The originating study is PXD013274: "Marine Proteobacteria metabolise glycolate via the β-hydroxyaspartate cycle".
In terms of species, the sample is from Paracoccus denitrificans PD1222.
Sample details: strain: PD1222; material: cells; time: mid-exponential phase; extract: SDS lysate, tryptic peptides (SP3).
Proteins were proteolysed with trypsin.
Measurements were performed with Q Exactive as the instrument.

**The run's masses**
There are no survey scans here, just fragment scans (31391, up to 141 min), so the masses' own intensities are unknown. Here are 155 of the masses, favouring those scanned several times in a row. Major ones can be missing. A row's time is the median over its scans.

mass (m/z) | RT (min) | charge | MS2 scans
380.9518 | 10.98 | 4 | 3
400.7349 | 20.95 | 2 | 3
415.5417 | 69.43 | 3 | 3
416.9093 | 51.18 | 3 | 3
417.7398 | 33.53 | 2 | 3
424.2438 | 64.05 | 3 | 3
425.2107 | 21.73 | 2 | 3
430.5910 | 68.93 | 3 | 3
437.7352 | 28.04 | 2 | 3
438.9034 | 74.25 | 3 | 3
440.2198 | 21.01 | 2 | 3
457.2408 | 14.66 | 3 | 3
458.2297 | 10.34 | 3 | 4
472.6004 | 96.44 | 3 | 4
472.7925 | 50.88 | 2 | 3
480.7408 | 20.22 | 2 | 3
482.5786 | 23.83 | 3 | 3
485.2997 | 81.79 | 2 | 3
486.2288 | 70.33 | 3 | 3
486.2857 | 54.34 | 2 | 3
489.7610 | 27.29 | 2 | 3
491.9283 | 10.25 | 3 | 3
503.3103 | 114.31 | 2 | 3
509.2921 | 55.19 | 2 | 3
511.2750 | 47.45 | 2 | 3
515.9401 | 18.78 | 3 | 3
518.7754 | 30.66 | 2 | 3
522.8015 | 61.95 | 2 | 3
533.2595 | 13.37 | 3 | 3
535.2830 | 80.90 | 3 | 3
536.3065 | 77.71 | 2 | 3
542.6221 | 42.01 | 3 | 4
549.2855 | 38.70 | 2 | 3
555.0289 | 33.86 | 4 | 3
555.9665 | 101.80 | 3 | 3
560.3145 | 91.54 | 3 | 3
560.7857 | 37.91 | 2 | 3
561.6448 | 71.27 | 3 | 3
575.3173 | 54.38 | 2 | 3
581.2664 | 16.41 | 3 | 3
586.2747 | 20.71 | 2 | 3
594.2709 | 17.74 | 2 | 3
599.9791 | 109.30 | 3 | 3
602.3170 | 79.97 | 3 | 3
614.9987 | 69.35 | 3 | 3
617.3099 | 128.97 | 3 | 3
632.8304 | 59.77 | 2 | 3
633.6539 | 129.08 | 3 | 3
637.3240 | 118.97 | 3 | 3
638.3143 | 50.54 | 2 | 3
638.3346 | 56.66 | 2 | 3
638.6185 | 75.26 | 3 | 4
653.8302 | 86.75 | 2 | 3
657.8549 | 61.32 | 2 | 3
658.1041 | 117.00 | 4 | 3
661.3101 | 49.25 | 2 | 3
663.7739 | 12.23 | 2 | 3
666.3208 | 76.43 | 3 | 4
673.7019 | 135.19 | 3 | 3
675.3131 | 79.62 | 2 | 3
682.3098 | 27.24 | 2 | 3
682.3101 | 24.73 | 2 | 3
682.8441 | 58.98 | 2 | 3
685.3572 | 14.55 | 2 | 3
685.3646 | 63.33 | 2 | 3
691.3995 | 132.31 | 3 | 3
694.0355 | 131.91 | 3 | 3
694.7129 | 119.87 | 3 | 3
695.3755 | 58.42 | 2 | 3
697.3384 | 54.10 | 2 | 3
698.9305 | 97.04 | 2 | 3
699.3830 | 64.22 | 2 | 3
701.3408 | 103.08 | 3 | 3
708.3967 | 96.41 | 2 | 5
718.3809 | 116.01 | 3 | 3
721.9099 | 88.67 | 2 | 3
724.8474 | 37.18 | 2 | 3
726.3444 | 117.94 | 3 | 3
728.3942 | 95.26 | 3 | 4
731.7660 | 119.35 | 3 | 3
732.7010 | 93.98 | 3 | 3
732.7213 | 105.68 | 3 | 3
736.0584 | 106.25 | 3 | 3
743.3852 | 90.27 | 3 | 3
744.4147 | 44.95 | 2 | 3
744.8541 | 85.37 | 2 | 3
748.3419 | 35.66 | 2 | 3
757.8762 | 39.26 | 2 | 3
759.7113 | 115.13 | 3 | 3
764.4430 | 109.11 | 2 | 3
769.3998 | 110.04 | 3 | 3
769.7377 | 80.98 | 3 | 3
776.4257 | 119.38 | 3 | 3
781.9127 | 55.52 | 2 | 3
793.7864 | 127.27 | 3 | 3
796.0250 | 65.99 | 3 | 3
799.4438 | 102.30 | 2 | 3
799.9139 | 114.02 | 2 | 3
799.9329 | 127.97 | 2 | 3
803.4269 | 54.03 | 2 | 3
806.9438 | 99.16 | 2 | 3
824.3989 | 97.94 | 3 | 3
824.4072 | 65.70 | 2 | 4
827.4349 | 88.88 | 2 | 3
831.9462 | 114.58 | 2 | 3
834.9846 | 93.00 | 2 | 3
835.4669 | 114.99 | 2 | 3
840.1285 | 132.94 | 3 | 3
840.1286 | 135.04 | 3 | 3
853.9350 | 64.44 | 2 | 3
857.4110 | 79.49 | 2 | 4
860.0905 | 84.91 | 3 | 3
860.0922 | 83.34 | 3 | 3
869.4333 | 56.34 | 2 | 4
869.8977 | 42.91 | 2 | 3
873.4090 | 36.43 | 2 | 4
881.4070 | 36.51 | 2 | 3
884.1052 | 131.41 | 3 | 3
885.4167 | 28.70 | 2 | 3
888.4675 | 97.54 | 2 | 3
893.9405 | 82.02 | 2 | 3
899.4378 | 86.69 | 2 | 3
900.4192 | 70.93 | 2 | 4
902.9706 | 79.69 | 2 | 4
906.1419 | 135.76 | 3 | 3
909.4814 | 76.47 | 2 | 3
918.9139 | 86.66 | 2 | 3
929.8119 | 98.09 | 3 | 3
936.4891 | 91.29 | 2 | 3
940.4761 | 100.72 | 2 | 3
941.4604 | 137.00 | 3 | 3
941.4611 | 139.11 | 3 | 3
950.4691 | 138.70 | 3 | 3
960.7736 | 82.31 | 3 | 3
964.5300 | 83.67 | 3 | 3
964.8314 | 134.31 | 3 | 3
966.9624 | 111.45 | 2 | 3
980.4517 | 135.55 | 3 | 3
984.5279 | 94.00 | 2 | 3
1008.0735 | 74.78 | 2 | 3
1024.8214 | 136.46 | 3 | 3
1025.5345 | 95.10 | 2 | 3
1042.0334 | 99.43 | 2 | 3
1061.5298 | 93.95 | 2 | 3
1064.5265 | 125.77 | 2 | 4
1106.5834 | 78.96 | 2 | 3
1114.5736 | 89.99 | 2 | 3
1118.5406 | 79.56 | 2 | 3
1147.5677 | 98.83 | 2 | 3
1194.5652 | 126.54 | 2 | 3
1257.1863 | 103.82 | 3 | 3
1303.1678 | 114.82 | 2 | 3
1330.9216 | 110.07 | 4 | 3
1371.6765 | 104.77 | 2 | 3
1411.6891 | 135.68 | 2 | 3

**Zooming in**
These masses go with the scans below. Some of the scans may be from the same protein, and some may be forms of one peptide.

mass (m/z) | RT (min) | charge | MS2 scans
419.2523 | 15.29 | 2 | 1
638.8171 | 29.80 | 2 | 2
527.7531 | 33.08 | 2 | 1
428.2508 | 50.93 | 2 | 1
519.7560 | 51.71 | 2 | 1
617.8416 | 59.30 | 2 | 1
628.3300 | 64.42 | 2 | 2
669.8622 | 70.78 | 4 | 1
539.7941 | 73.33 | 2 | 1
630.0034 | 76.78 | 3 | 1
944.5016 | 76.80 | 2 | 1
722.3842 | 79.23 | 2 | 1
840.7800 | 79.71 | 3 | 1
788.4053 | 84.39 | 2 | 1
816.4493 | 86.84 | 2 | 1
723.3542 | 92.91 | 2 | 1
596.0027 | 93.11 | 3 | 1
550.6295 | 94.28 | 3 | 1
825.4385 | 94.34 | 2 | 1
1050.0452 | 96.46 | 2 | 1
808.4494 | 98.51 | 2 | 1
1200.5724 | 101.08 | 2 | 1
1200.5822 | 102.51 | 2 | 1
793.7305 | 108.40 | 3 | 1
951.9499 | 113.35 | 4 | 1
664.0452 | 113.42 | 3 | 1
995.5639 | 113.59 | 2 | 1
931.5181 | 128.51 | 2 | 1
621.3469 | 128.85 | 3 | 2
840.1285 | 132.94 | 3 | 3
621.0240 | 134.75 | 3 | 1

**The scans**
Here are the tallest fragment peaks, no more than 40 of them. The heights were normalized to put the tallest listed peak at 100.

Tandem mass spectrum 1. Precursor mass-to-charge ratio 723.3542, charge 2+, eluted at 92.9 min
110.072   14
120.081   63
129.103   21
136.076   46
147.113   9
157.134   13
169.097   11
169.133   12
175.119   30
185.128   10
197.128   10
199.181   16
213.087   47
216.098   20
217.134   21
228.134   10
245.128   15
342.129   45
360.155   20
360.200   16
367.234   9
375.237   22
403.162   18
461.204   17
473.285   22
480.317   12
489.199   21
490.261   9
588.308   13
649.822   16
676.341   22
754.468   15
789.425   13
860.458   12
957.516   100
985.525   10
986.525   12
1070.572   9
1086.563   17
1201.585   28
Peptide: FPDEPALWDSIR
Confidence: 99%
Source protein: Transcriptional regulator, TetR family (Pden_4630, A1BAZ9)
Peaks accounted for:
mz,ion
120.081,F immonium
157.134,AL-CO internal
169.097,PA internal
175.119,y1
185.128,AL internal
213.087,PD internal
217.134,a2
245.128,b2
342.129,PDE internal
360.155,b3
375.237,y3
461.204,a4
489.199,b4
490.261,y4
649.822,y11++
676.341,y5
789.425,y6
860.458,y7
957.516,y8
1086.563,y9
1201.585,y10

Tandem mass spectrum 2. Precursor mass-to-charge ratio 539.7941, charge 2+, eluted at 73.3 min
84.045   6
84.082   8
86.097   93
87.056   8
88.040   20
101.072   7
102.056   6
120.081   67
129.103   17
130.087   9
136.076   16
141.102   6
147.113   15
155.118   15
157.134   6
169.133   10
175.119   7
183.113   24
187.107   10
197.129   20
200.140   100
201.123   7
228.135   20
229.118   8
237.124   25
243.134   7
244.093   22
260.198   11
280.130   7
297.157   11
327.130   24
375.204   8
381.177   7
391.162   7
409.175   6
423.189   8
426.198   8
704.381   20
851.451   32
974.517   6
Peptide: NLFSVEELK
Confidence: 99%
Source protein: Transcriptional regulator, TetR family (Pden_4630, A1BAZ9)
Peaks accounted for:
mz,ion
84.045,E-H2O immonium
84.082,K-NH3 immonium
86.097,L/I immonium
87.056,a1
102.056,E immonium
120.081,F immonium
129.103,y1-H2O
130.087,y1-NH3
147.113,y1
187.107,SV internal
200.140,a2
201.123,VE-CO internal
228.135,b2
229.118,VE internal
243.134,EL internal
260.198,y2
375.204,b3
704.381,y6
851.451,y7

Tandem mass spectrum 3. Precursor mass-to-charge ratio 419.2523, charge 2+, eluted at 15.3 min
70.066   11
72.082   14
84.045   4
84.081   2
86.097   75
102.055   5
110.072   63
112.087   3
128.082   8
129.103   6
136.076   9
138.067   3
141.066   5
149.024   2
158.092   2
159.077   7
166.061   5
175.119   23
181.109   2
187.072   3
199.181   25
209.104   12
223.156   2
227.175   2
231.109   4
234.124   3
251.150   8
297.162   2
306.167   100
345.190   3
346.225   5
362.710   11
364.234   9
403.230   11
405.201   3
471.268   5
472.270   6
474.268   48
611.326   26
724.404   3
Peptide: LLHAVER
Confidence: 98%
Source protein: NlpA lipoprotein (Pden_0036, A1AY09)
Peaks accounted for:
mz,ion
72.082,V immonium
84.045,E-H2O immonium
86.097,L/I immonium
102.055,E immonium
110.072,H immonium
112.087,R-NH3 immonium
158.092,y1-NH3
175.119,y1
181.109,HA-CO internal
199.181,a2
209.104,HA internal
223.156,LH-CO internal
227.175,b2
251.150,LH internal
297.162,y5-H2O++
306.167,y5++
346.225,b3-H2O
362.710,y6++
364.234,b3
403.230,y3
474.268,y4
611.326,y5
724.404,y6

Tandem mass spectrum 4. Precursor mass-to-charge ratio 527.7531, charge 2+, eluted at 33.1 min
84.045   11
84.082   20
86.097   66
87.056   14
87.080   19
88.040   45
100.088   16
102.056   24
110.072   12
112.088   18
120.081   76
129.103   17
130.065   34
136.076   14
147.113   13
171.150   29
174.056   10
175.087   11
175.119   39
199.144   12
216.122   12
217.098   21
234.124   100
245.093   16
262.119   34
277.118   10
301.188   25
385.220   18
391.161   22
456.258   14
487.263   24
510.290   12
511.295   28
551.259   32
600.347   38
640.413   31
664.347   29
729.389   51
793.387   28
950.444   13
Peptide: NFELTQM(+15.99)R
Confidence: 99%
Source protein: NlpA lipoprotein (Pden_0036, A1AY09)
Peaks accounted for:
mz,ion
84.045,E-H2O immonium
86.097,L/I immonium
87.056,a1
102.056,E immonium
112.088,R-NH3 immonium
120.081,F immonium
175.119,y1
234.124,a2
245.093,b2-NH3
262.119,b2
277.118,FE internal
391.161,b3
487.263,y4-CH4SO
551.259,y4
600.347,y5-CH4SO
664.347,y5
729.389,y6-CH4SO
793.387,y6

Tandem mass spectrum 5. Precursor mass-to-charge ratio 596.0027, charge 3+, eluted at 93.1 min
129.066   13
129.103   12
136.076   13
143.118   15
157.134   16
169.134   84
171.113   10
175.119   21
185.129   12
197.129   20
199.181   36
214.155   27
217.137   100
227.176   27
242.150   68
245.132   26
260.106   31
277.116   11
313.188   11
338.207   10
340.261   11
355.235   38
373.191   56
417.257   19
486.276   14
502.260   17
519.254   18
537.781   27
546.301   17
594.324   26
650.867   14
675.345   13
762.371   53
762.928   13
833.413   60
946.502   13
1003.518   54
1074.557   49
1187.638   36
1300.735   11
Peptide: IMQLILAGLASEEGGKR
Confidence: 99%
Source protein: Transcriptional regulator, TetR family (Pden_4630, A1BAZ9)
Peaks accounted for:
mz,ion
129.066,AG internal
143.118,GL-CO internal
157.134,LA-CO internal
171.113,GL internal
175.119,y1
185.129,LA internal
199.181,LI-CO internal
214.155,QL-CO internal
217.137,a2
227.176,LI internal
242.150,QL internal
245.132,b2
260.106,MQ internal
313.188,AGLA internal
340.261,LIL internal
355.235,QLI internal
373.191,b3
417.257,y4
486.276,b4
502.260,y10++
537.781,y11++
546.301,y5
594.324,y12++
650.867,y13++
675.345,y6
762.371,y7
762.928,y15-NH3++
833.413,y8
946.502,y9
1003.518,y10
1074.557,y11
1187.638,y12
1300.735,y13

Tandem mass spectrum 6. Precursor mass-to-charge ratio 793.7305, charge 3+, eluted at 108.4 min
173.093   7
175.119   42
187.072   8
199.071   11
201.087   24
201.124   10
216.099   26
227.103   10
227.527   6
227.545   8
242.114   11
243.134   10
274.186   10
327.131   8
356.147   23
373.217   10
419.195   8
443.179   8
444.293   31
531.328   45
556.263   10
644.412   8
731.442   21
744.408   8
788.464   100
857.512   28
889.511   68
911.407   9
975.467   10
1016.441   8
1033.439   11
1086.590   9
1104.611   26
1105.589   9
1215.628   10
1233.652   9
Peptide: ATSPEELSSMIESQTGSLSGIVR
Confidence: 99%
Source protein: Transcriptional regulator, TetR family (Pden_4630, A1BAZ9)
Peaks accounted for:
mz,ion
173.093,b2
175.119,y1
201.124,LS internal
216.099,SQ internal
227.103,PE internal
242.114,b3-H2O
243.134,EL internal
274.186,y2
356.147,PEE internal
419.195,LSSM internal
443.179,SPEE internal
444.293,y4
531.328,y5
556.263,PEELS internal
644.412,y6
731.442,y7
788.464,y8
889.511,y9
1033.439,b10
1086.590,y11-H2O
1104.611,y11
1215.628,y12-H2O
1233.652,y12

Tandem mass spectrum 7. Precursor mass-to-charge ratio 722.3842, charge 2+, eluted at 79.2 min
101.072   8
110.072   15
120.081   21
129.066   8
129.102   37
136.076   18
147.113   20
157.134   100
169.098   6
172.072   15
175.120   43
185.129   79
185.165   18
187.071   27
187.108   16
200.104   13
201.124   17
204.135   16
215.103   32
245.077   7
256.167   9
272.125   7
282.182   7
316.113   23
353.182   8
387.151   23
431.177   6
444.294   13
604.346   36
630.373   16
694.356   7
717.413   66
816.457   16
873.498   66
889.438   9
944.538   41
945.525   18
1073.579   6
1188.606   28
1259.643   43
Peptide: AIADEAGVSWGLVR
Confidence: 99%
Source protein: Transcriptional regulator, TetR family (Pden_4630, A1BAZ9)
Peaks accounted for:
mz,ion
101.072,AG-CO internal
129.066,AG internal
157.134,a2
169.098,VS-H2O internal
175.120,y1
185.129,b2
187.071,AD internal
187.108,VS internal
245.077,DE internal
256.167,b3
316.113,ADE internal
353.182,b4-H2O
387.151,ADEA internal
444.294,y4
630.373,y5
717.413,y6
873.498,y8
944.538,y9
1073.579,y10
1188.606,y11
1259.643,y12

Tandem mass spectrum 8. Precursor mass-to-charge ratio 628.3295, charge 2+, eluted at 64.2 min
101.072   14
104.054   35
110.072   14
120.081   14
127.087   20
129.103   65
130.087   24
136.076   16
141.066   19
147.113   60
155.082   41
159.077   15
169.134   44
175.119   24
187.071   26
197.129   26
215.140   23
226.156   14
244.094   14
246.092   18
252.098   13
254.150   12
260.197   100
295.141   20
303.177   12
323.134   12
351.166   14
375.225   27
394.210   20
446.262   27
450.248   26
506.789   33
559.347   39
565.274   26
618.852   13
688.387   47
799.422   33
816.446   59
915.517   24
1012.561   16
Peptide: ADGPVQEIADLK
Confidence: 99%
Source protein: NlpA lipoprotein (Pden_0036, A1AY09)
Peaks accounted for:
mz,ion
101.072,Q immonium
127.087,GP-CO internal
129.103,y1-H2O
130.087,y1-NH3
147.113,y1
155.082,GP internal
159.077,a2
169.134,PV-CO internal
187.071,b2
197.129,PV internal
244.094,b3
254.150,GPV internal
260.197,y2
323.134,b4-H2O
375.225,y3
446.262,y4
506.789,y9++
559.347,y5
688.387,y6
799.422,y7-NH3
816.446,y7
915.517,y8
1012.561,y9

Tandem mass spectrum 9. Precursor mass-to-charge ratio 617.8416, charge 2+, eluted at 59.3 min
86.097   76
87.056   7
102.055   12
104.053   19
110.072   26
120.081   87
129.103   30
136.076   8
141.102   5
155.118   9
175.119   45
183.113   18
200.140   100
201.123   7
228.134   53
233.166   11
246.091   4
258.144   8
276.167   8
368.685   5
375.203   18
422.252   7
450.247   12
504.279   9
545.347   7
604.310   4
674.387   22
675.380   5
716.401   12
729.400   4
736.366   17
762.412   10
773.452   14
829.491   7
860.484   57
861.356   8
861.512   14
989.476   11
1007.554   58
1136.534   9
Against scan 2, this peptide measures about 156.10 Da heavier. Shared peaks include scan 2's b2 and b3. Moved by the same mass: that scan's y6 to 860.484 (y7 here), y7 to 1007.554 (y8 here).
Peptide: NLFSVEELKR
Confidence: 99%
Source protein: Transcriptional regulator, TetR family (Pden_4630, A1BAZ9)
Peaks accounted for:
mz,ion
86.097,L/I immonium
87.056,a1
102.055,E immonium
120.081,F immonium
175.119,y1
200.140,a2
228.134,b2
375.203,b3
504.279,y8++
545.347,y4
674.387,y5
773.452,y6
860.484,y7
1007.554,y8

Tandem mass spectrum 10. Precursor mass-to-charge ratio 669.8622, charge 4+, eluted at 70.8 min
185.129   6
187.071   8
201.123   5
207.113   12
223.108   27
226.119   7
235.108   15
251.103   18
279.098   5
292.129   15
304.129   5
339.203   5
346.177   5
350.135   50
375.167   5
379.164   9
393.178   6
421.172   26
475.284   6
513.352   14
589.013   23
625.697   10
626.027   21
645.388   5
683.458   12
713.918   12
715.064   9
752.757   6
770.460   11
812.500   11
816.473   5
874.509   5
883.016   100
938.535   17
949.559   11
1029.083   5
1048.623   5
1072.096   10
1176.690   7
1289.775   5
Peptide: ADYAISYQPQLHLQVHEGLPLKR
Confidence: 99%
Source protein: NlpA lipoprotein (Pden_0036, A1AY09)
Peaks accounted for:
mz,ion
185.129,AI internal
187.071,b2
201.123,IS internal
207.113,YA-CO internal
223.108,SY-CO internal
226.119,QP internal
235.108,YA internal
251.103,SY internal
279.098,DY internal
292.129,YQ internal
339.203,PQL internal
350.135,b3
379.164,SYQ internal
393.178,a4
421.172,b4
475.284,y8++
513.352,y4
589.013,y15+++
645.388,y11++
683.458,y6
713.918,y12++
715.064,y18+++
752.757,y19+++
770.460,y13++
812.500,y7
874.509,y15-NH3++
883.016,y15++
938.535,y16-NH3++
949.559,y8
1048.623,y9
1072.096,y18++
1176.690,y10
1289.775,y11

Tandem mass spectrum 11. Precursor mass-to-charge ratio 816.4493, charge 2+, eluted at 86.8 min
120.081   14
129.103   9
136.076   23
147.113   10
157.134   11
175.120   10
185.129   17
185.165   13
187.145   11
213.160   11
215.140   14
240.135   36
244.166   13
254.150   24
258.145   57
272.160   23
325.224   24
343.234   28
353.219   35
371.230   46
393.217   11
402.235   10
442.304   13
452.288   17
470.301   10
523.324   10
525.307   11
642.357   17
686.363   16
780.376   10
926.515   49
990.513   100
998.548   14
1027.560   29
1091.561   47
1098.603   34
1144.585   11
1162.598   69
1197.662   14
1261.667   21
Peptide: VGTLVATPLNC(+57.02)LM(+15.99)VK
Confidence: 99%
Source protein: NlpA lipoprotein (Pden_0036, A1AY09)
Peaks accounted for:
mz,ion
129.103,a2
147.113,y1
185.165,LV-CO internal
187.145,TL-CO internal
213.160,LV internal
215.140,TL internal
240.135,b3-H2O
254.150,GTL-H2O internal
258.145,b3
272.160,GTL internal
343.234,a4
353.219,b4-H2O
371.230,b4
393.217,y3
442.304,a5
452.288,b5-H2O
470.301,b5
523.324,b6-H2O
780.376,y6
926.515,y8-CH4SO
990.513,y8
1027.560,y9-CH4SO
1091.561,y9
1098.603,y10-CH4SO
1144.585,y10-H2O
1162.598,y10
1197.662,y11-CH4SO
1261.667,y11

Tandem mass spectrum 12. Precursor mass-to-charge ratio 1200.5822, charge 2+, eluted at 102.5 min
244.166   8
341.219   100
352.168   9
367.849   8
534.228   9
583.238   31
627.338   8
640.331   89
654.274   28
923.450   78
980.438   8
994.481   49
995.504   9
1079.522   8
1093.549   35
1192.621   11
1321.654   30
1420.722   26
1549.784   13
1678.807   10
Peptide: GFFAEEGLEVEVVAPADPSDPPK
Confidence: 99%
Source protein: NlpA lipoprotein (Pden_0036, A1AY09)
Peaks accounted for:
mz,ion
244.166,y2
341.219,y3
352.168,b3
534.228,b5-H2O
583.238,PADPSD internal
640.331,y6
923.450,y9
980.438,b9
994.481,y10
1079.522,b10
1093.549,y11
1192.621,y12
1321.654,y13
1420.722,y14
1549.784,y15

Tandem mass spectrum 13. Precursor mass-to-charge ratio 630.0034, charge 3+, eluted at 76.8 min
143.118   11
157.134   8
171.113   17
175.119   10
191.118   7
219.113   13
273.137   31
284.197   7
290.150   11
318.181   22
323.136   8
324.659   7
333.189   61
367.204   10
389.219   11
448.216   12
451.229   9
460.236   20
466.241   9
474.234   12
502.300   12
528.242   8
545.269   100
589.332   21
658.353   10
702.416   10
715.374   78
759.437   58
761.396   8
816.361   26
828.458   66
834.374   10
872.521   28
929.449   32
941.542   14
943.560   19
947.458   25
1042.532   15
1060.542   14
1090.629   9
Peptide: EGPGLEHNIIIGLPDGTR
Confidence: 99%
Source protein: SH3, type 3 domain protein (Pden_0114, A1AY87)
Peaks accounted for:
mz,ion
175.119,y1
273.137,y5++
284.197,IIG internal
323.136,b4-H2O
333.189,y3
448.216,y4
474.234,b9++
528.242,y5-NH3
545.269,y5
658.353,y6
715.374,y7
816.361,b8-H2O
828.458,y8
834.374,b8
929.449,b9-H2O
941.542,y9
947.458,b9
1042.532,b10-H2O
1060.542,b10
Probably co-isolated: VAFALGLSGAQVK, 2+, precursor 630.87. Ions: b2 171.113, b3 318.181, b4 389.219, b5 502.300, y6 589.332, y7 702.416, b8 759.437, y9 872.521, y10 943.560, y11 1090.629

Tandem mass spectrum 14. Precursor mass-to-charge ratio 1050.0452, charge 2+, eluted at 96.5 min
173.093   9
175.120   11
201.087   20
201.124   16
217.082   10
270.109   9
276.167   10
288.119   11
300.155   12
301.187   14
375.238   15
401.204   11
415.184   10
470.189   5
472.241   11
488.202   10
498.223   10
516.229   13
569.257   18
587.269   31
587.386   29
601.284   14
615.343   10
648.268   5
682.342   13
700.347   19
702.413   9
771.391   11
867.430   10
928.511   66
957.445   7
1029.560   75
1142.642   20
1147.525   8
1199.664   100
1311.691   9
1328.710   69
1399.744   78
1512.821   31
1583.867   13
Peptide: AEVDTALAEGITPEDLVVTR
Confidence: 99%
Source protein: Transcriptional regulator, MarR family (Pden_2677, A1B5H0)
Peaks accounted for:
mz,ion
173.093,a2
175.120,y1
201.087,b2
201.124,VT internal
217.082,DT internal
270.109,DTA-H2O internal
276.167,y2
288.119,DTA internal
300.155,b3
375.238,y3
401.204,DTAL internal
415.184,b4
498.223,b5-H2O
516.229,b5
569.257,b6-H2O
587.269,b6
587.386,y5
682.342,b7-H2O
700.347,b7
702.413,y6
771.391,b8
928.511,y8
957.445,b10
1029.560,y9
1142.642,y10
1199.664,y11
1311.691,y12-NH3
1328.710,y12
1399.744,y13
1512.821,y14
1583.867,y15

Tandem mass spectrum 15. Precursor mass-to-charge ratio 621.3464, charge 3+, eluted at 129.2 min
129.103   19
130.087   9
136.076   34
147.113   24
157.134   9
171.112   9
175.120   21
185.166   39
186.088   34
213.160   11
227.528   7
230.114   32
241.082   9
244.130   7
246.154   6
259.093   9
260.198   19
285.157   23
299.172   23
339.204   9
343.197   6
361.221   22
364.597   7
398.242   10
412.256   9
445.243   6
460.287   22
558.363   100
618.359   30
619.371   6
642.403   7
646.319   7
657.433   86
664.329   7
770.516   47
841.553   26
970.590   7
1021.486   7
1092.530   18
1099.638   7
Peptide: IGYSVSGVEEALVGQILK
Confidence: 99%
Source protein: NlpA lipoprotein (Pden_0036, A1AY09)
Peaks accounted for:
mz,ion
129.103,y1-H2O
130.087,y1-NH3
136.076,Y immonium
147.113,y1
171.112,b2
185.166,LV-CO internal
186.088,GQ internal
213.160,LV internal
241.082,EE-H2O internal
244.130,VSG internal
259.093,EE internal
260.198,y2
285.157,VGQ internal
299.172,GQI internal
343.197,VSGV internal
398.242,LVGQ internal
412.256,GQIL internal
558.363,y5
646.319,b7-H2O
657.433,y6
664.329,b7
770.516,y7
841.553,y8
970.590,y9
1021.486,b10
1092.530,b11
1099.638,y10

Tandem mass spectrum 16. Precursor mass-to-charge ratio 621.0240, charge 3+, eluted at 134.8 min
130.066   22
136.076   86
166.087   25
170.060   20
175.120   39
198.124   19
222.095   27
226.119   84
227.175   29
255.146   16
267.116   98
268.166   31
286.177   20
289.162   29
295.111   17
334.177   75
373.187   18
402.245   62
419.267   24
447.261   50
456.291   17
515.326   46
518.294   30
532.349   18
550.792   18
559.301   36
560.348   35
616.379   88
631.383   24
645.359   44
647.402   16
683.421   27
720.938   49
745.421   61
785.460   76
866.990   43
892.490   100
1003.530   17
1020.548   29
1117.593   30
Peptide: IGYLLLAPQFETLLNR
Confidence: 99%
Source protein: Transcriptional regulator, TetR family (Pden_4630, A1BAZ9)
Peaks accounted for:
mz,ion
136.076,Y immonium
175.120,y1
198.124,PQ-CO internal
226.119,PQ internal
227.175,LL internal
289.162,y2
334.177,b3
373.187,PQF internal
402.245,y3
419.267,a4
447.261,b4
515.326,y4
532.349,a5
550.792,y9-NH3++
559.301,y9++
560.348,b5
616.379,y5
745.421,y6
892.490,y7
1003.530,y8-NH3
1020.548,y8
1117.593,y9

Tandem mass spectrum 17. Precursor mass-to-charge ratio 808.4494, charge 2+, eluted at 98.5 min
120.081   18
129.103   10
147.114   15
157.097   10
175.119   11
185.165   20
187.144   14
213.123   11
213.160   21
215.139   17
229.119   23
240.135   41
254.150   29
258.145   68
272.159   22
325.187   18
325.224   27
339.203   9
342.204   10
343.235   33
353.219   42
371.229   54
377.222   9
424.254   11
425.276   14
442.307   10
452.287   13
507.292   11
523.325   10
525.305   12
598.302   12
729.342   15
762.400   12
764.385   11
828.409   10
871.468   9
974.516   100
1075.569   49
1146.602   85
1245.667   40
Against scan 11, the neutral mass is about 16.00 Da lighter. The peaks in common include that scan's b3, b4 and y1. Shifted by that mass: scan 11's y3 to 377.222, y6 to 764.385, y8 to 974.516, y9 to 1075.569, y10 to 1146.602.
Peptide: VGTLVATPLNC(+57.02)LMVK
Confidence: 99%
Source protein: NlpA lipoprotein (Pden_0036, A1AY09)
Peaks accounted for:
mz,ion
129.103,a2
147.114,y1
157.097,b2
185.165,LV-CO internal
187.144,TL-CO internal
213.160,LV internal
215.139,TL internal
240.135,b3-H2O
254.150,GTL-H2O internal
258.145,b3
272.159,GTL internal
325.187,PLN internal
343.235,a4
353.219,b4-H2O
371.229,b4
377.222,y3
452.287,b5-H2O
523.325,b6-H2O
598.302,PLNC(+57.02)L internal
729.342,PLNC(+57.02)LM internal
764.385,y6
974.516,y8
1075.569,y9
1146.602,y10
1245.667,y11

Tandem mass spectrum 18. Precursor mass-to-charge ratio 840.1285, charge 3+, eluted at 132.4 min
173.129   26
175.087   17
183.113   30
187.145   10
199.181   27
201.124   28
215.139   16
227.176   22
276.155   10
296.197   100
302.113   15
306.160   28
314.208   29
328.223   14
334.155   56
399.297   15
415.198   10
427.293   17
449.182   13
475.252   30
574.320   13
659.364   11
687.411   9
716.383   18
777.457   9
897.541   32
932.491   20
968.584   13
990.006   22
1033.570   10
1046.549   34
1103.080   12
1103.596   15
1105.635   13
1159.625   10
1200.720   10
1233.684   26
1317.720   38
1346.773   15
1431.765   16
Peptide: VTLILDWFVNPDHAPIIVAQEK
Confidence: 99%
Source protein: NlpA lipoprotein (Pden_0036, A1AY09)
Peaks accounted for:
mz,ion
173.129,a2
183.113,b2-H2O
187.145,TL-CO internal
199.181,LI-CO internal
201.124,b2
215.139,TL internal
227.176,LI internal
276.155,y2
296.197,b3-H2O
302.113,DW internal
306.160,WF-CO internal
314.208,b3
328.223,TLI internal
334.155,WF internal
399.297,a4
415.198,LDW internal
427.293,b4
449.182,DWF internal
475.252,y4
574.320,y5
659.364,y12++
687.411,y6
716.383,y13++
897.541,y8
932.491,y16++
968.584,y9
990.006,y17++
1046.549,y18++
1103.080,y19++
1105.635,y10
1159.625,y20++
1317.720,y12
1431.765,y13

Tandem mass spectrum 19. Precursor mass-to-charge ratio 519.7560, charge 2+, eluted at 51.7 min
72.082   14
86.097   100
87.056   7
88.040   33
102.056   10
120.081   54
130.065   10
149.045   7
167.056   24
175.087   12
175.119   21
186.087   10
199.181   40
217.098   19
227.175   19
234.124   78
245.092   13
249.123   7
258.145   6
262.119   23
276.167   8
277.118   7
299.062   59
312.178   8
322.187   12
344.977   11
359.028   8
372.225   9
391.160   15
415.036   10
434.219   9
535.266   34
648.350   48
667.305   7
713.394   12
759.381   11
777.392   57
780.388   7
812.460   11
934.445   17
Compared with scan 4, this peptide measures about 15.99 Da lighter. The peaks in common include that scan's b2, b3 and y1. Shifted by that mass: scan 4's y4 to 535.266, y5 to 648.350, y6 to 777.392.
Peptide: NFELTQMR
Confidence: 99%
Source protein: NlpA lipoprotein (Pden_0036, A1AY09)
Peaks accounted for:
mz,ion
86.097,L/I immonium
87.056,a1
102.056,E immonium
120.081,F immonium
175.119,y1
234.124,a2
245.092,b2-NH3
249.123,FE-CO internal
262.119,b2
277.118,FE internal
391.160,b3
434.219,y3
535.266,y4
648.350,y5
759.381,y6-H2O
777.392,y6

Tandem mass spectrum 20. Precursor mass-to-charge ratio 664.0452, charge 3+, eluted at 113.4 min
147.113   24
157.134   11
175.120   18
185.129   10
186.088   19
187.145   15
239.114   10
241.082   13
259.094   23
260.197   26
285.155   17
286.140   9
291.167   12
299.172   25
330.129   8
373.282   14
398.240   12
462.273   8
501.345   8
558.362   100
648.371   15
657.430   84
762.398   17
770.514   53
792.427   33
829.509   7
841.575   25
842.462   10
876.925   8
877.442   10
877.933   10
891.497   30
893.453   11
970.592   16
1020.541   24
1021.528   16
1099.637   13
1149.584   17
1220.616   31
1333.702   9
Relative to scan 15, the neutral mass is about 128.10 Da heavier. Recurring here: that scan's y1, y2, y5, y6, y7, y9 and y10. Shifted by that mass: that scan's b7 to 792.427 (b8 here), b10 to 1149.584 (b11 here), b11 to 1220.616 (b12 here).
Peptide: KIGYSVSGVEEALVGQILK
Confidence: 99%
Source protein: NlpA lipoprotein (Pden_0036, A1AY09)
Peaks accounted for:
mz,ion
147.113,y1
157.134,AL-CO internal
185.129,AL internal
186.088,GQ internal
187.145,y3++
241.082,EE-H2O internal
259.094,EE internal
260.197,y2
285.155,VGQ internal
286.140,GVE internal
299.172,GQI internal
330.129,EEA internal
373.282,y3
398.240,LVGQ internal
462.273,b4
501.345,y4
558.362,y5
648.371,b6
657.430,y6
770.514,y7
792.427,b8
891.497,b9
970.592,y9
1020.541,b10
1099.637,y10
1149.584,b11
1220.616,b12
1333.702,b13

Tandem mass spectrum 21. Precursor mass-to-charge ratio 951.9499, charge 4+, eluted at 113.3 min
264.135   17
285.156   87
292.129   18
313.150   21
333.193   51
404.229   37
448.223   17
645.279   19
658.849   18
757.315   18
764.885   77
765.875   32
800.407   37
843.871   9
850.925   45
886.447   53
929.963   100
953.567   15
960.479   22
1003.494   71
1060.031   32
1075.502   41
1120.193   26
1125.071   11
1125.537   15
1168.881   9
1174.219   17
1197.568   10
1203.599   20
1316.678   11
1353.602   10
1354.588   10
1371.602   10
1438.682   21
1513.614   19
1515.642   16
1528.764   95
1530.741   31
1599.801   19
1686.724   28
Peptide: GVQYMVNHPEESWELFSATAPDLKDELNAEAWK
Confidence: 99%
Source protein: NlpA lipoprotein (Pden_0036, A1AY09)
Peaks accounted for:
mz,ion
264.135,QY-CO internal
285.156,b3
292.129,QY internal
333.193,y2
404.229,y3
448.223,b4
658.849,y11++
764.885,y13++
800.407,y14++
843.871,b14++
850.925,y15++
886.447,y16++
929.963,y17++
960.479,y8
1003.494,y18++
1060.031,y19++
1075.502,y9
1174.219,y30+++
1203.599,y10
1316.678,y11
1353.602,b12-H2O
1354.588,b12-NH3
1371.602,b12
1438.682,y25++
1528.764,y13
1599.801,y14
1686.724,b14

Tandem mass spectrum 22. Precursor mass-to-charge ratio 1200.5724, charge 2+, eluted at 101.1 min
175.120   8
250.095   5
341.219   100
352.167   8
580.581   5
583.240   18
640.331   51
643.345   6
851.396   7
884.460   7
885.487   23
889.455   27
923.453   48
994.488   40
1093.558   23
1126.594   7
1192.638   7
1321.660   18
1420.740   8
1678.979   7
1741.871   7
The same precursor as scan 12. The peaks in common include that scan's y3, y6, y9, y10, y11, y12, y13 and y14.
Peptide: GFFAEEGLEVEVVAPADPSDPPK
Confidence: 90%
Source protein: NlpA lipoprotein (Pden_0036, A1AY09)
Peaks accounted for:
mz,ion
341.219,y3
352.167,b3
583.240,PADPSD internal
640.331,y6
851.396,b8
923.453,y9
994.488,y10
1093.558,y11
1192.638,y12
1321.660,y13
1420.740,y14

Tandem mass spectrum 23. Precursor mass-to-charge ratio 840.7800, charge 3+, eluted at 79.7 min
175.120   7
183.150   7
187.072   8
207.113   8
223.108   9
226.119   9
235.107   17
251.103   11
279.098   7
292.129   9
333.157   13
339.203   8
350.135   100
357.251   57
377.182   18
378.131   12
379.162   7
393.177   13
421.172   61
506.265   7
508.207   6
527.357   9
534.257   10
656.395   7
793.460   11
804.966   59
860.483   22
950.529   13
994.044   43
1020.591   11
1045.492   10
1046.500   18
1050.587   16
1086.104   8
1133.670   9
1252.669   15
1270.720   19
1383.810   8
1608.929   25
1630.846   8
Compared with scan 10, this peptide measures about 156.10 Da lighter. Shared peaks include that scan's b2, b3 and b4. Shifted by that mass: scan 10's y4 to 357.251 (y3 here), y6 to 527.357 (y5 here), y7 to 656.395 (y6 here), y8 to 793.460 (y7 here), y10 to 1020.591 (y9 here).
Peptide: ADYAISYQPQLHLQVHEGLPLK
Confidence: 99%
Source protein: NlpA lipoprotein (Pden_0036, A1AY09)
Peaks accounted for:
mz,ion
187.072,b2
207.113,YA-CO internal
223.108,SY-CO internal
226.119,QP internal
235.107,YA internal
251.103,SY internal
279.098,DY internal
292.129,YQ internal
339.203,PQL internal
350.135,b3
357.251,y3
379.162,SYQ internal
393.177,a4
421.172,b4
506.265,a5
527.357,y5
534.257,b5
656.395,y6
793.460,y7
804.966,y14++
860.483,y15-NH3++
950.529,y16++
994.044,y17++
1020.591,y9
1050.587,y18++
1086.104,y19++
1133.670,y10
1270.720,y11
1383.810,y12
1608.929,y14

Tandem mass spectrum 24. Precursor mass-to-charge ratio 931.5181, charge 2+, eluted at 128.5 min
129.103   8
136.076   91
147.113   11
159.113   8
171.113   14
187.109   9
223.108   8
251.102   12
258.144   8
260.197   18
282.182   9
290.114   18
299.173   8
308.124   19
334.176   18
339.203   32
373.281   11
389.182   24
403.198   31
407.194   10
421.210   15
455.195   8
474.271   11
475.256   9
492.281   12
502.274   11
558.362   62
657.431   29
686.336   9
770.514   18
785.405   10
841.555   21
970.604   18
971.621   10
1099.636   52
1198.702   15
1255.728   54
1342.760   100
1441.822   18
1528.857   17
Same neutral mass as scan 15, at another charge. The peaks in common include scan 15's y1, y2, y5, y6, y7, y8, y9 and y10.
Peptide: IGYSVSGVEEALVGQILK
Confidence: 99%
Source protein: NlpA lipoprotein (Pden_0036, A1AY09)
Peaks accounted for:
mz,ion
129.103,y1-H2O
136.076,Y immonium
147.113,y1
159.113,SV-CO internal
171.113,b2
187.109,SV internal
223.108,YS-CO internal
251.102,YS internal
260.197,y2
290.114,GYS-H2O internal
299.173,GQI internal
308.124,GYS internal
334.176,b3
373.281,y3
403.198,b4-H2O
407.194,GYSV internal
421.210,b4
558.362,y5
657.431,y6
770.514,y7
841.555,y8
970.604,y9
1099.636,y10
1198.702,y11
1255.728,y12
1342.760,y13
1441.822,y14
1528.857,y15

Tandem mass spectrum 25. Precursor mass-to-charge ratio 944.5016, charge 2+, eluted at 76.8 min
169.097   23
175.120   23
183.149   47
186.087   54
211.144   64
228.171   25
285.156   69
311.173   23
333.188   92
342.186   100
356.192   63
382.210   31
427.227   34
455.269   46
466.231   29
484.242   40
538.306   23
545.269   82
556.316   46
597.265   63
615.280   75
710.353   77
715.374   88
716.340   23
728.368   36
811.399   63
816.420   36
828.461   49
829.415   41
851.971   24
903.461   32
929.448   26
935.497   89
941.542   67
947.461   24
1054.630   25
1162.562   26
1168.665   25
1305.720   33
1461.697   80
The same neutral mass as scan 13, at another charge and at about the same time. Shared peaks include that scan's b9, y1, y3, y5, y7, y8 and y9.
Peptide: EGPGLEHNIIIGLPDGTR
Confidence: 99%
Source protein: SH3, type 3 domain protein (Pden_0114, A1AY87)
Peaks accounted for:
mz,ion
175.120,y1
333.188,y3
545.269,y5
715.374,y7
828.461,y8
929.448,b9-H2O
935.497,prec-H2O++
941.542,y9
947.461,b9
1054.630,y10
1168.665,y11
1305.720,y12

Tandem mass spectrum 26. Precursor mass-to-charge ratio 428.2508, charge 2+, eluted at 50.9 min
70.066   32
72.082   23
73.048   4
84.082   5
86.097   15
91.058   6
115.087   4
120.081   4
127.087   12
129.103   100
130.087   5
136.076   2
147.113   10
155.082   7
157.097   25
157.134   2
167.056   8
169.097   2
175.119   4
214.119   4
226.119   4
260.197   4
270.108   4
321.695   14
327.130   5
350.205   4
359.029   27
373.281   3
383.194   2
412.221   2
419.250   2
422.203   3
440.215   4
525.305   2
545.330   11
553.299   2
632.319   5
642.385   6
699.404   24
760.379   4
Peptide: GVGPGDLLK
Confidence: 99%
Source protein: SH3, type 3 domain protein (Pden_0114, A1AY87)
Peaks accounted for:
mz,ion
70.066,P immonium
72.082,V immonium
84.082,K-NH3 immonium
86.097,L/I immonium
127.087,GP-CO internal
129.103,a2
130.087,y1-NH3
147.113,y1
155.082,GP internal
157.097,b2
214.119,b3
260.197,y2
270.108,PGD internal
321.695,y6++
327.130,GPGD internal
350.205,y7++
373.281,y3
383.194,PGDL internal
419.250,prec-H2O++
545.330,y5
642.385,y6
699.404,y7

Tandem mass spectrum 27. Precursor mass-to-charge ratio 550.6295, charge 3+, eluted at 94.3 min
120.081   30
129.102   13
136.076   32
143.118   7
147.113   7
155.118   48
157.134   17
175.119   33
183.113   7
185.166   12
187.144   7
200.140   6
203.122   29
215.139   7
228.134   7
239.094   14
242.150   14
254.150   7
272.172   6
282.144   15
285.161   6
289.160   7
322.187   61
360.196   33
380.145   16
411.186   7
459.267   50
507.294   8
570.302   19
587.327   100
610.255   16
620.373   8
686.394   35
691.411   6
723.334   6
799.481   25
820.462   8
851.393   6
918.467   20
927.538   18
Peptide: VMTDYLQLVQVANR
Confidence: 99%
Source protein: Transcriptional regulator, TetR family (Pden_4630, A1BAZ9)
Peaks accounted for:
mz,ion
136.076,Y immonium
175.119,y1
200.140,VQ-CO internal
203.122,a2
228.134,VQ internal
242.150,LQ internal
289.160,y2
360.196,y3
380.145,TDY internal
459.267,y4
570.302,y5-NH3
587.327,y5
610.255,b5
686.394,y6
723.334,b6
799.481,y7
851.393,b7
927.538,y8

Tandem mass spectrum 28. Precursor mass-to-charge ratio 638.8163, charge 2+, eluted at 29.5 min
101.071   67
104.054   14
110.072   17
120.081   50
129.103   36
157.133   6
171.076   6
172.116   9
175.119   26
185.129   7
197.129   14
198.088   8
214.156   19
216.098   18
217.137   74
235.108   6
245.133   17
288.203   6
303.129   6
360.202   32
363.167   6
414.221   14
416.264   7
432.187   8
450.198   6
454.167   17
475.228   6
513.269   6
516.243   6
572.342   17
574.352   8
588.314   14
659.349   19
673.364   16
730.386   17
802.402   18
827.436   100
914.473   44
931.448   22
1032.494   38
Peptide: FSQSPAALDQGR
Confidence: 99%
Source protein: NlpA lipoprotein (Pden_0036, A1AY09)
Peaks accounted for:
mz,ion
101.071,Q immonium
120.081,F immonium
157.133,AL-CO internal
175.119,y1
185.129,AL internal
198.088,SQ-H2O internal
216.098,SQ internal
235.108,b2
303.129,SQS internal
360.202,y3
363.167,b3
414.221,y8++
432.187,b4-H2O
450.198,b4
475.228,y4
588.314,y5
659.349,y6
730.386,y7
802.402,b8
827.436,y8
914.473,y9

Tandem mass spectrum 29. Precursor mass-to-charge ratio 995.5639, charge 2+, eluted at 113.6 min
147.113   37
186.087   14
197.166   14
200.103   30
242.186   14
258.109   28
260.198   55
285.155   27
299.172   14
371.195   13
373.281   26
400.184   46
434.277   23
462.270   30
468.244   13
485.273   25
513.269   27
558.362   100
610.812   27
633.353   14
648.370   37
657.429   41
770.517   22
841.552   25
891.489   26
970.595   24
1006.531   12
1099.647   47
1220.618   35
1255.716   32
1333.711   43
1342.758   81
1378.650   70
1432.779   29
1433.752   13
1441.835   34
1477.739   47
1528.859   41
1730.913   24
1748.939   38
Same neutral mass as scan 20, at another charge and at about the same time. The peaks in common include scan 20's y1, y2, y3, y5, y6, y7, y9 and y10.
Peptide: KIGYSVSGVEEALVGQILK
Confidence: 99%
Source protein: NlpA lipoprotein (Pden_0036, A1AY09)
Peaks accounted for:
mz,ion
147.113,y1
186.087,GQ internal
242.186,b2
260.198,y2
285.155,VGQ internal
299.172,GQI internal
373.281,y3
434.277,a4
462.270,b4
558.362,y5
610.812,b12++
648.370,b6
657.429,y6
770.517,y7
841.552,y8
891.489,b9
970.595,y9
1099.647,y10
1220.618,b12
1255.716,y12
1333.711,b13
1342.758,y13
1432.779,b14
1441.835,y14
1528.859,y15
1730.913,b17
1748.939,y17

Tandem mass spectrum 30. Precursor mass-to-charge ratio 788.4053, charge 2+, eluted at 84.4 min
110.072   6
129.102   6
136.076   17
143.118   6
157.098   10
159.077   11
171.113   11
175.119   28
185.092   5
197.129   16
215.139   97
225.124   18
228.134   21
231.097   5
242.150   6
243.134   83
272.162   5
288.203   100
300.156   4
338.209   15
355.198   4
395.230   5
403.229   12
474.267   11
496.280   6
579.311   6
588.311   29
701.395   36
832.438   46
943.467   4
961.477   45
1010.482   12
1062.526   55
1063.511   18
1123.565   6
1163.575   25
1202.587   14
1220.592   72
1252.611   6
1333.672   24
Peptide: ELLGTTEMLNADLR
Confidence: 99%
Source protein: Transcriptional regulator, TetR family (Pden_4630, A1BAZ9)
Peaks accounted for:
mz,ion
143.118,LG-CO internal
159.077,GT internal
171.113,LG internal
175.119,y1
215.139,a2
225.124,b2-H2O
228.134,LN internal
231.097,TE internal
243.134,b2
272.162,LGT internal
288.203,y2
300.156,ADL internal
338.209,b3-H2O
395.230,b4-H2O
403.229,y3
474.267,y4
496.280,b5-H2O
588.311,y5
701.395,y6
832.438,y7
943.467,y8-H2O
961.477,y8
1062.526,y9
1163.575,y10
1202.587,y11-H2O
1220.592,y11
1333.672,y12

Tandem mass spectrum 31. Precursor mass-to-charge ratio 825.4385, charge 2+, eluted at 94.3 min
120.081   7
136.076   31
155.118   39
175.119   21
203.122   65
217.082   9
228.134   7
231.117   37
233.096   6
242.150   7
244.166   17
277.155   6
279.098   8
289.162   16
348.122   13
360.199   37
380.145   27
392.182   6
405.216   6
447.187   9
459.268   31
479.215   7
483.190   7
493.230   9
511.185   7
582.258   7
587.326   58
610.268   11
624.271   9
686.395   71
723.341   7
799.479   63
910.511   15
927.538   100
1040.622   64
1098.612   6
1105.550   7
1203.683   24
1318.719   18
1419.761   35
The same neutral mass as scan 27, at another charge and at about the same time. Shared peaks include scan 27's y1, y2, y3, y4, y5, y6, y7 and y8.
Peptide: VMTDYLQLVQVANR
Confidence: 99%
Source protein: Transcriptional regulator, TetR family (Pden_4630, A1BAZ9)
Peaks accounted for:
mz,ion
136.076,Y immonium
175.119,y1
203.122,a2
217.082,TD internal
228.134,VQ internal
231.117,b2
233.096,MT internal
242.150,LQ internal
277.155,YL internal
279.098,DY internal
289.162,y2
348.122,MTD internal
360.199,y3
380.145,TDY internal
392.182,DYL internal
405.216,YLQ internal
447.187,b4
459.268,y4
493.230,TDYL internal
511.185,MTDY internal
587.326,y5
686.395,y6
723.341,b6
799.479,y7
910.511,y8-NH3
927.538,y8
1040.622,y9
1203.683,y10
1318.719,y11
1419.761,y12

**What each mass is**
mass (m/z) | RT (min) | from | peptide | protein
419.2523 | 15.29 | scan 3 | LLHAVER | NlpA lipoprotein (A1AY09)
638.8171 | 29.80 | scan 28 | FSQSPAALDQGR | NlpA lipoprotein (A1AY09)
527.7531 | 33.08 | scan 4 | NFELTQM(+15.99)R | NlpA lipoprotein (A1AY09)
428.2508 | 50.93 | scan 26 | GVGPGDLLK | SH3, type 3 domain protein (A1AY87)
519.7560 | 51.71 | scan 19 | NFELTQMR | NlpA lipoprotein (A1AY09)
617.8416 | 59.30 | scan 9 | NLFSVEELKR | Transcriptional regulator, TetR family (A1BAZ9)
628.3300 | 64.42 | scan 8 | ADGPVQEIADLK | NlpA lipoprotein (A1AY09)
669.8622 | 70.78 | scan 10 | ADYAISYQPQLHLQVHEGLPLKR | NlpA lipoprotein (A1AY09)
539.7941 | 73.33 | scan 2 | NLFSVEELK | Transcriptional regulator, TetR family (A1BAZ9)
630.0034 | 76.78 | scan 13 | EGPGLEHNIIIGLPDGTR | SH3, type 3 domain protein (A1AY87)
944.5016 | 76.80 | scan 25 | EGPGLEHNIIIGLPDGTR | SH3, type 3 domain protein (A1AY87)
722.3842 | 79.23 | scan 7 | AIADEAGVSWGLVR | Transcriptional regulator, TetR family (A1BAZ9)
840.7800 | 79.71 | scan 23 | ADYAISYQPQLHLQVHEGLPLK | NlpA lipoprotein (A1AY09)
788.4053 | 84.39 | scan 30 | ELLGTTEMLNADLR | Transcriptional regulator, TetR family (A1BAZ9)
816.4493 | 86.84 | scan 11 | VGTLVATPLNC(+57.02)LM(+15.99)VK | NlpA lipoprotein (A1AY09)
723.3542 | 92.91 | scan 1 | FPDEPALWDSIR | Transcriptional regulator, TetR family (A1BAZ9)
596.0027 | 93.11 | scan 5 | IMQLILAGLASEEGGKR | Transcriptional regulator, TetR family (A1BAZ9)
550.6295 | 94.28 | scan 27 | VMTDYLQLVQVANR | Transcriptional regulator, TetR family (A1BAZ9)
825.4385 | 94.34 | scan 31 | VMTDYLQLVQVANR | Transcriptional regulator, TetR family (A1BAZ9)
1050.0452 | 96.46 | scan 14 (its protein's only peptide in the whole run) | AEVDTALAEGITPEDLVVTR | Transcriptional regulator, MarR family (A1B5H0) (rests on one peptide)
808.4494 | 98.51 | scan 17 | VGTLVATPLNC(+57.02)LMVK | NlpA lipoprotein (A1AY09)
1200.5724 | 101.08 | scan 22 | GFFAEEGLEVEVVAPADPSDPPK | NlpA lipoprotein (A1AY09)
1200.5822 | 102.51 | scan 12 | GFFAEEGLEVEVVAPADPSDPPK | NlpA lipoprotein (A1AY09)
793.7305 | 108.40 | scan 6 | ATSPEELSSMIESQTGSLSGIVR | Transcriptional regulator, TetR family (A1BAZ9)
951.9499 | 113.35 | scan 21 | GVQYMVNHPEESWELFSATAPDLKDELNAEAWK | NlpA lipoprotein (A1AY09)
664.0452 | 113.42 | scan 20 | KIGYSVSGVEEALVGQILK | NlpA lipoprotein (A1AY09)
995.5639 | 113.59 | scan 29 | KIGYSVSGVEEALVGQILK | NlpA lipoprotein (A1AY09)
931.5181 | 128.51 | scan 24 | IGYSVSGVEEALVGQILK | NlpA lipoprotein (A1AY09)
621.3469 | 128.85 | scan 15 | IGYSVSGVEEALVGQILK | NlpA lipoprotein (A1AY09)
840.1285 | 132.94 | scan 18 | VTLILDWFVNPDHAPIIVAQEK | NlpA lipoprotein (A1AY09)
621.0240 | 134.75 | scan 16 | IGYLLLAPQFETLLNR | Transcriptional regulator, TetR family (A1BAZ9)

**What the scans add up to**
- Scans 1, 2, 5, 6, 7, 9, 16, 27, 30 and 31: 9 peptides of Transcriptional regulator, TetR family (Pden_4630, A1BAZ9). These scans cover residues 37-50, 67-103, 122-135, 138-149, 155-180 and 188-204 of its 206 residues.
- Scans 3, 4, 8, 10, 11, 12, 15, 17, 18, 19, 20, 21, 22, 23, 24, 28 and 29: 12 peptides of NlpA lipoprotein (Pden_0036, A1AY09). These scans cover residues 23-67, 74-123, 126-144, 180-187, 226-265 and 271-282 of its 323 residues.
- Scans 13, 25 and 26: 2 peptides of SH3, type 3 domain protein (Pden_0114, A1AY87). These scans cover residues 27-35 and 38-55 of its 92 residues.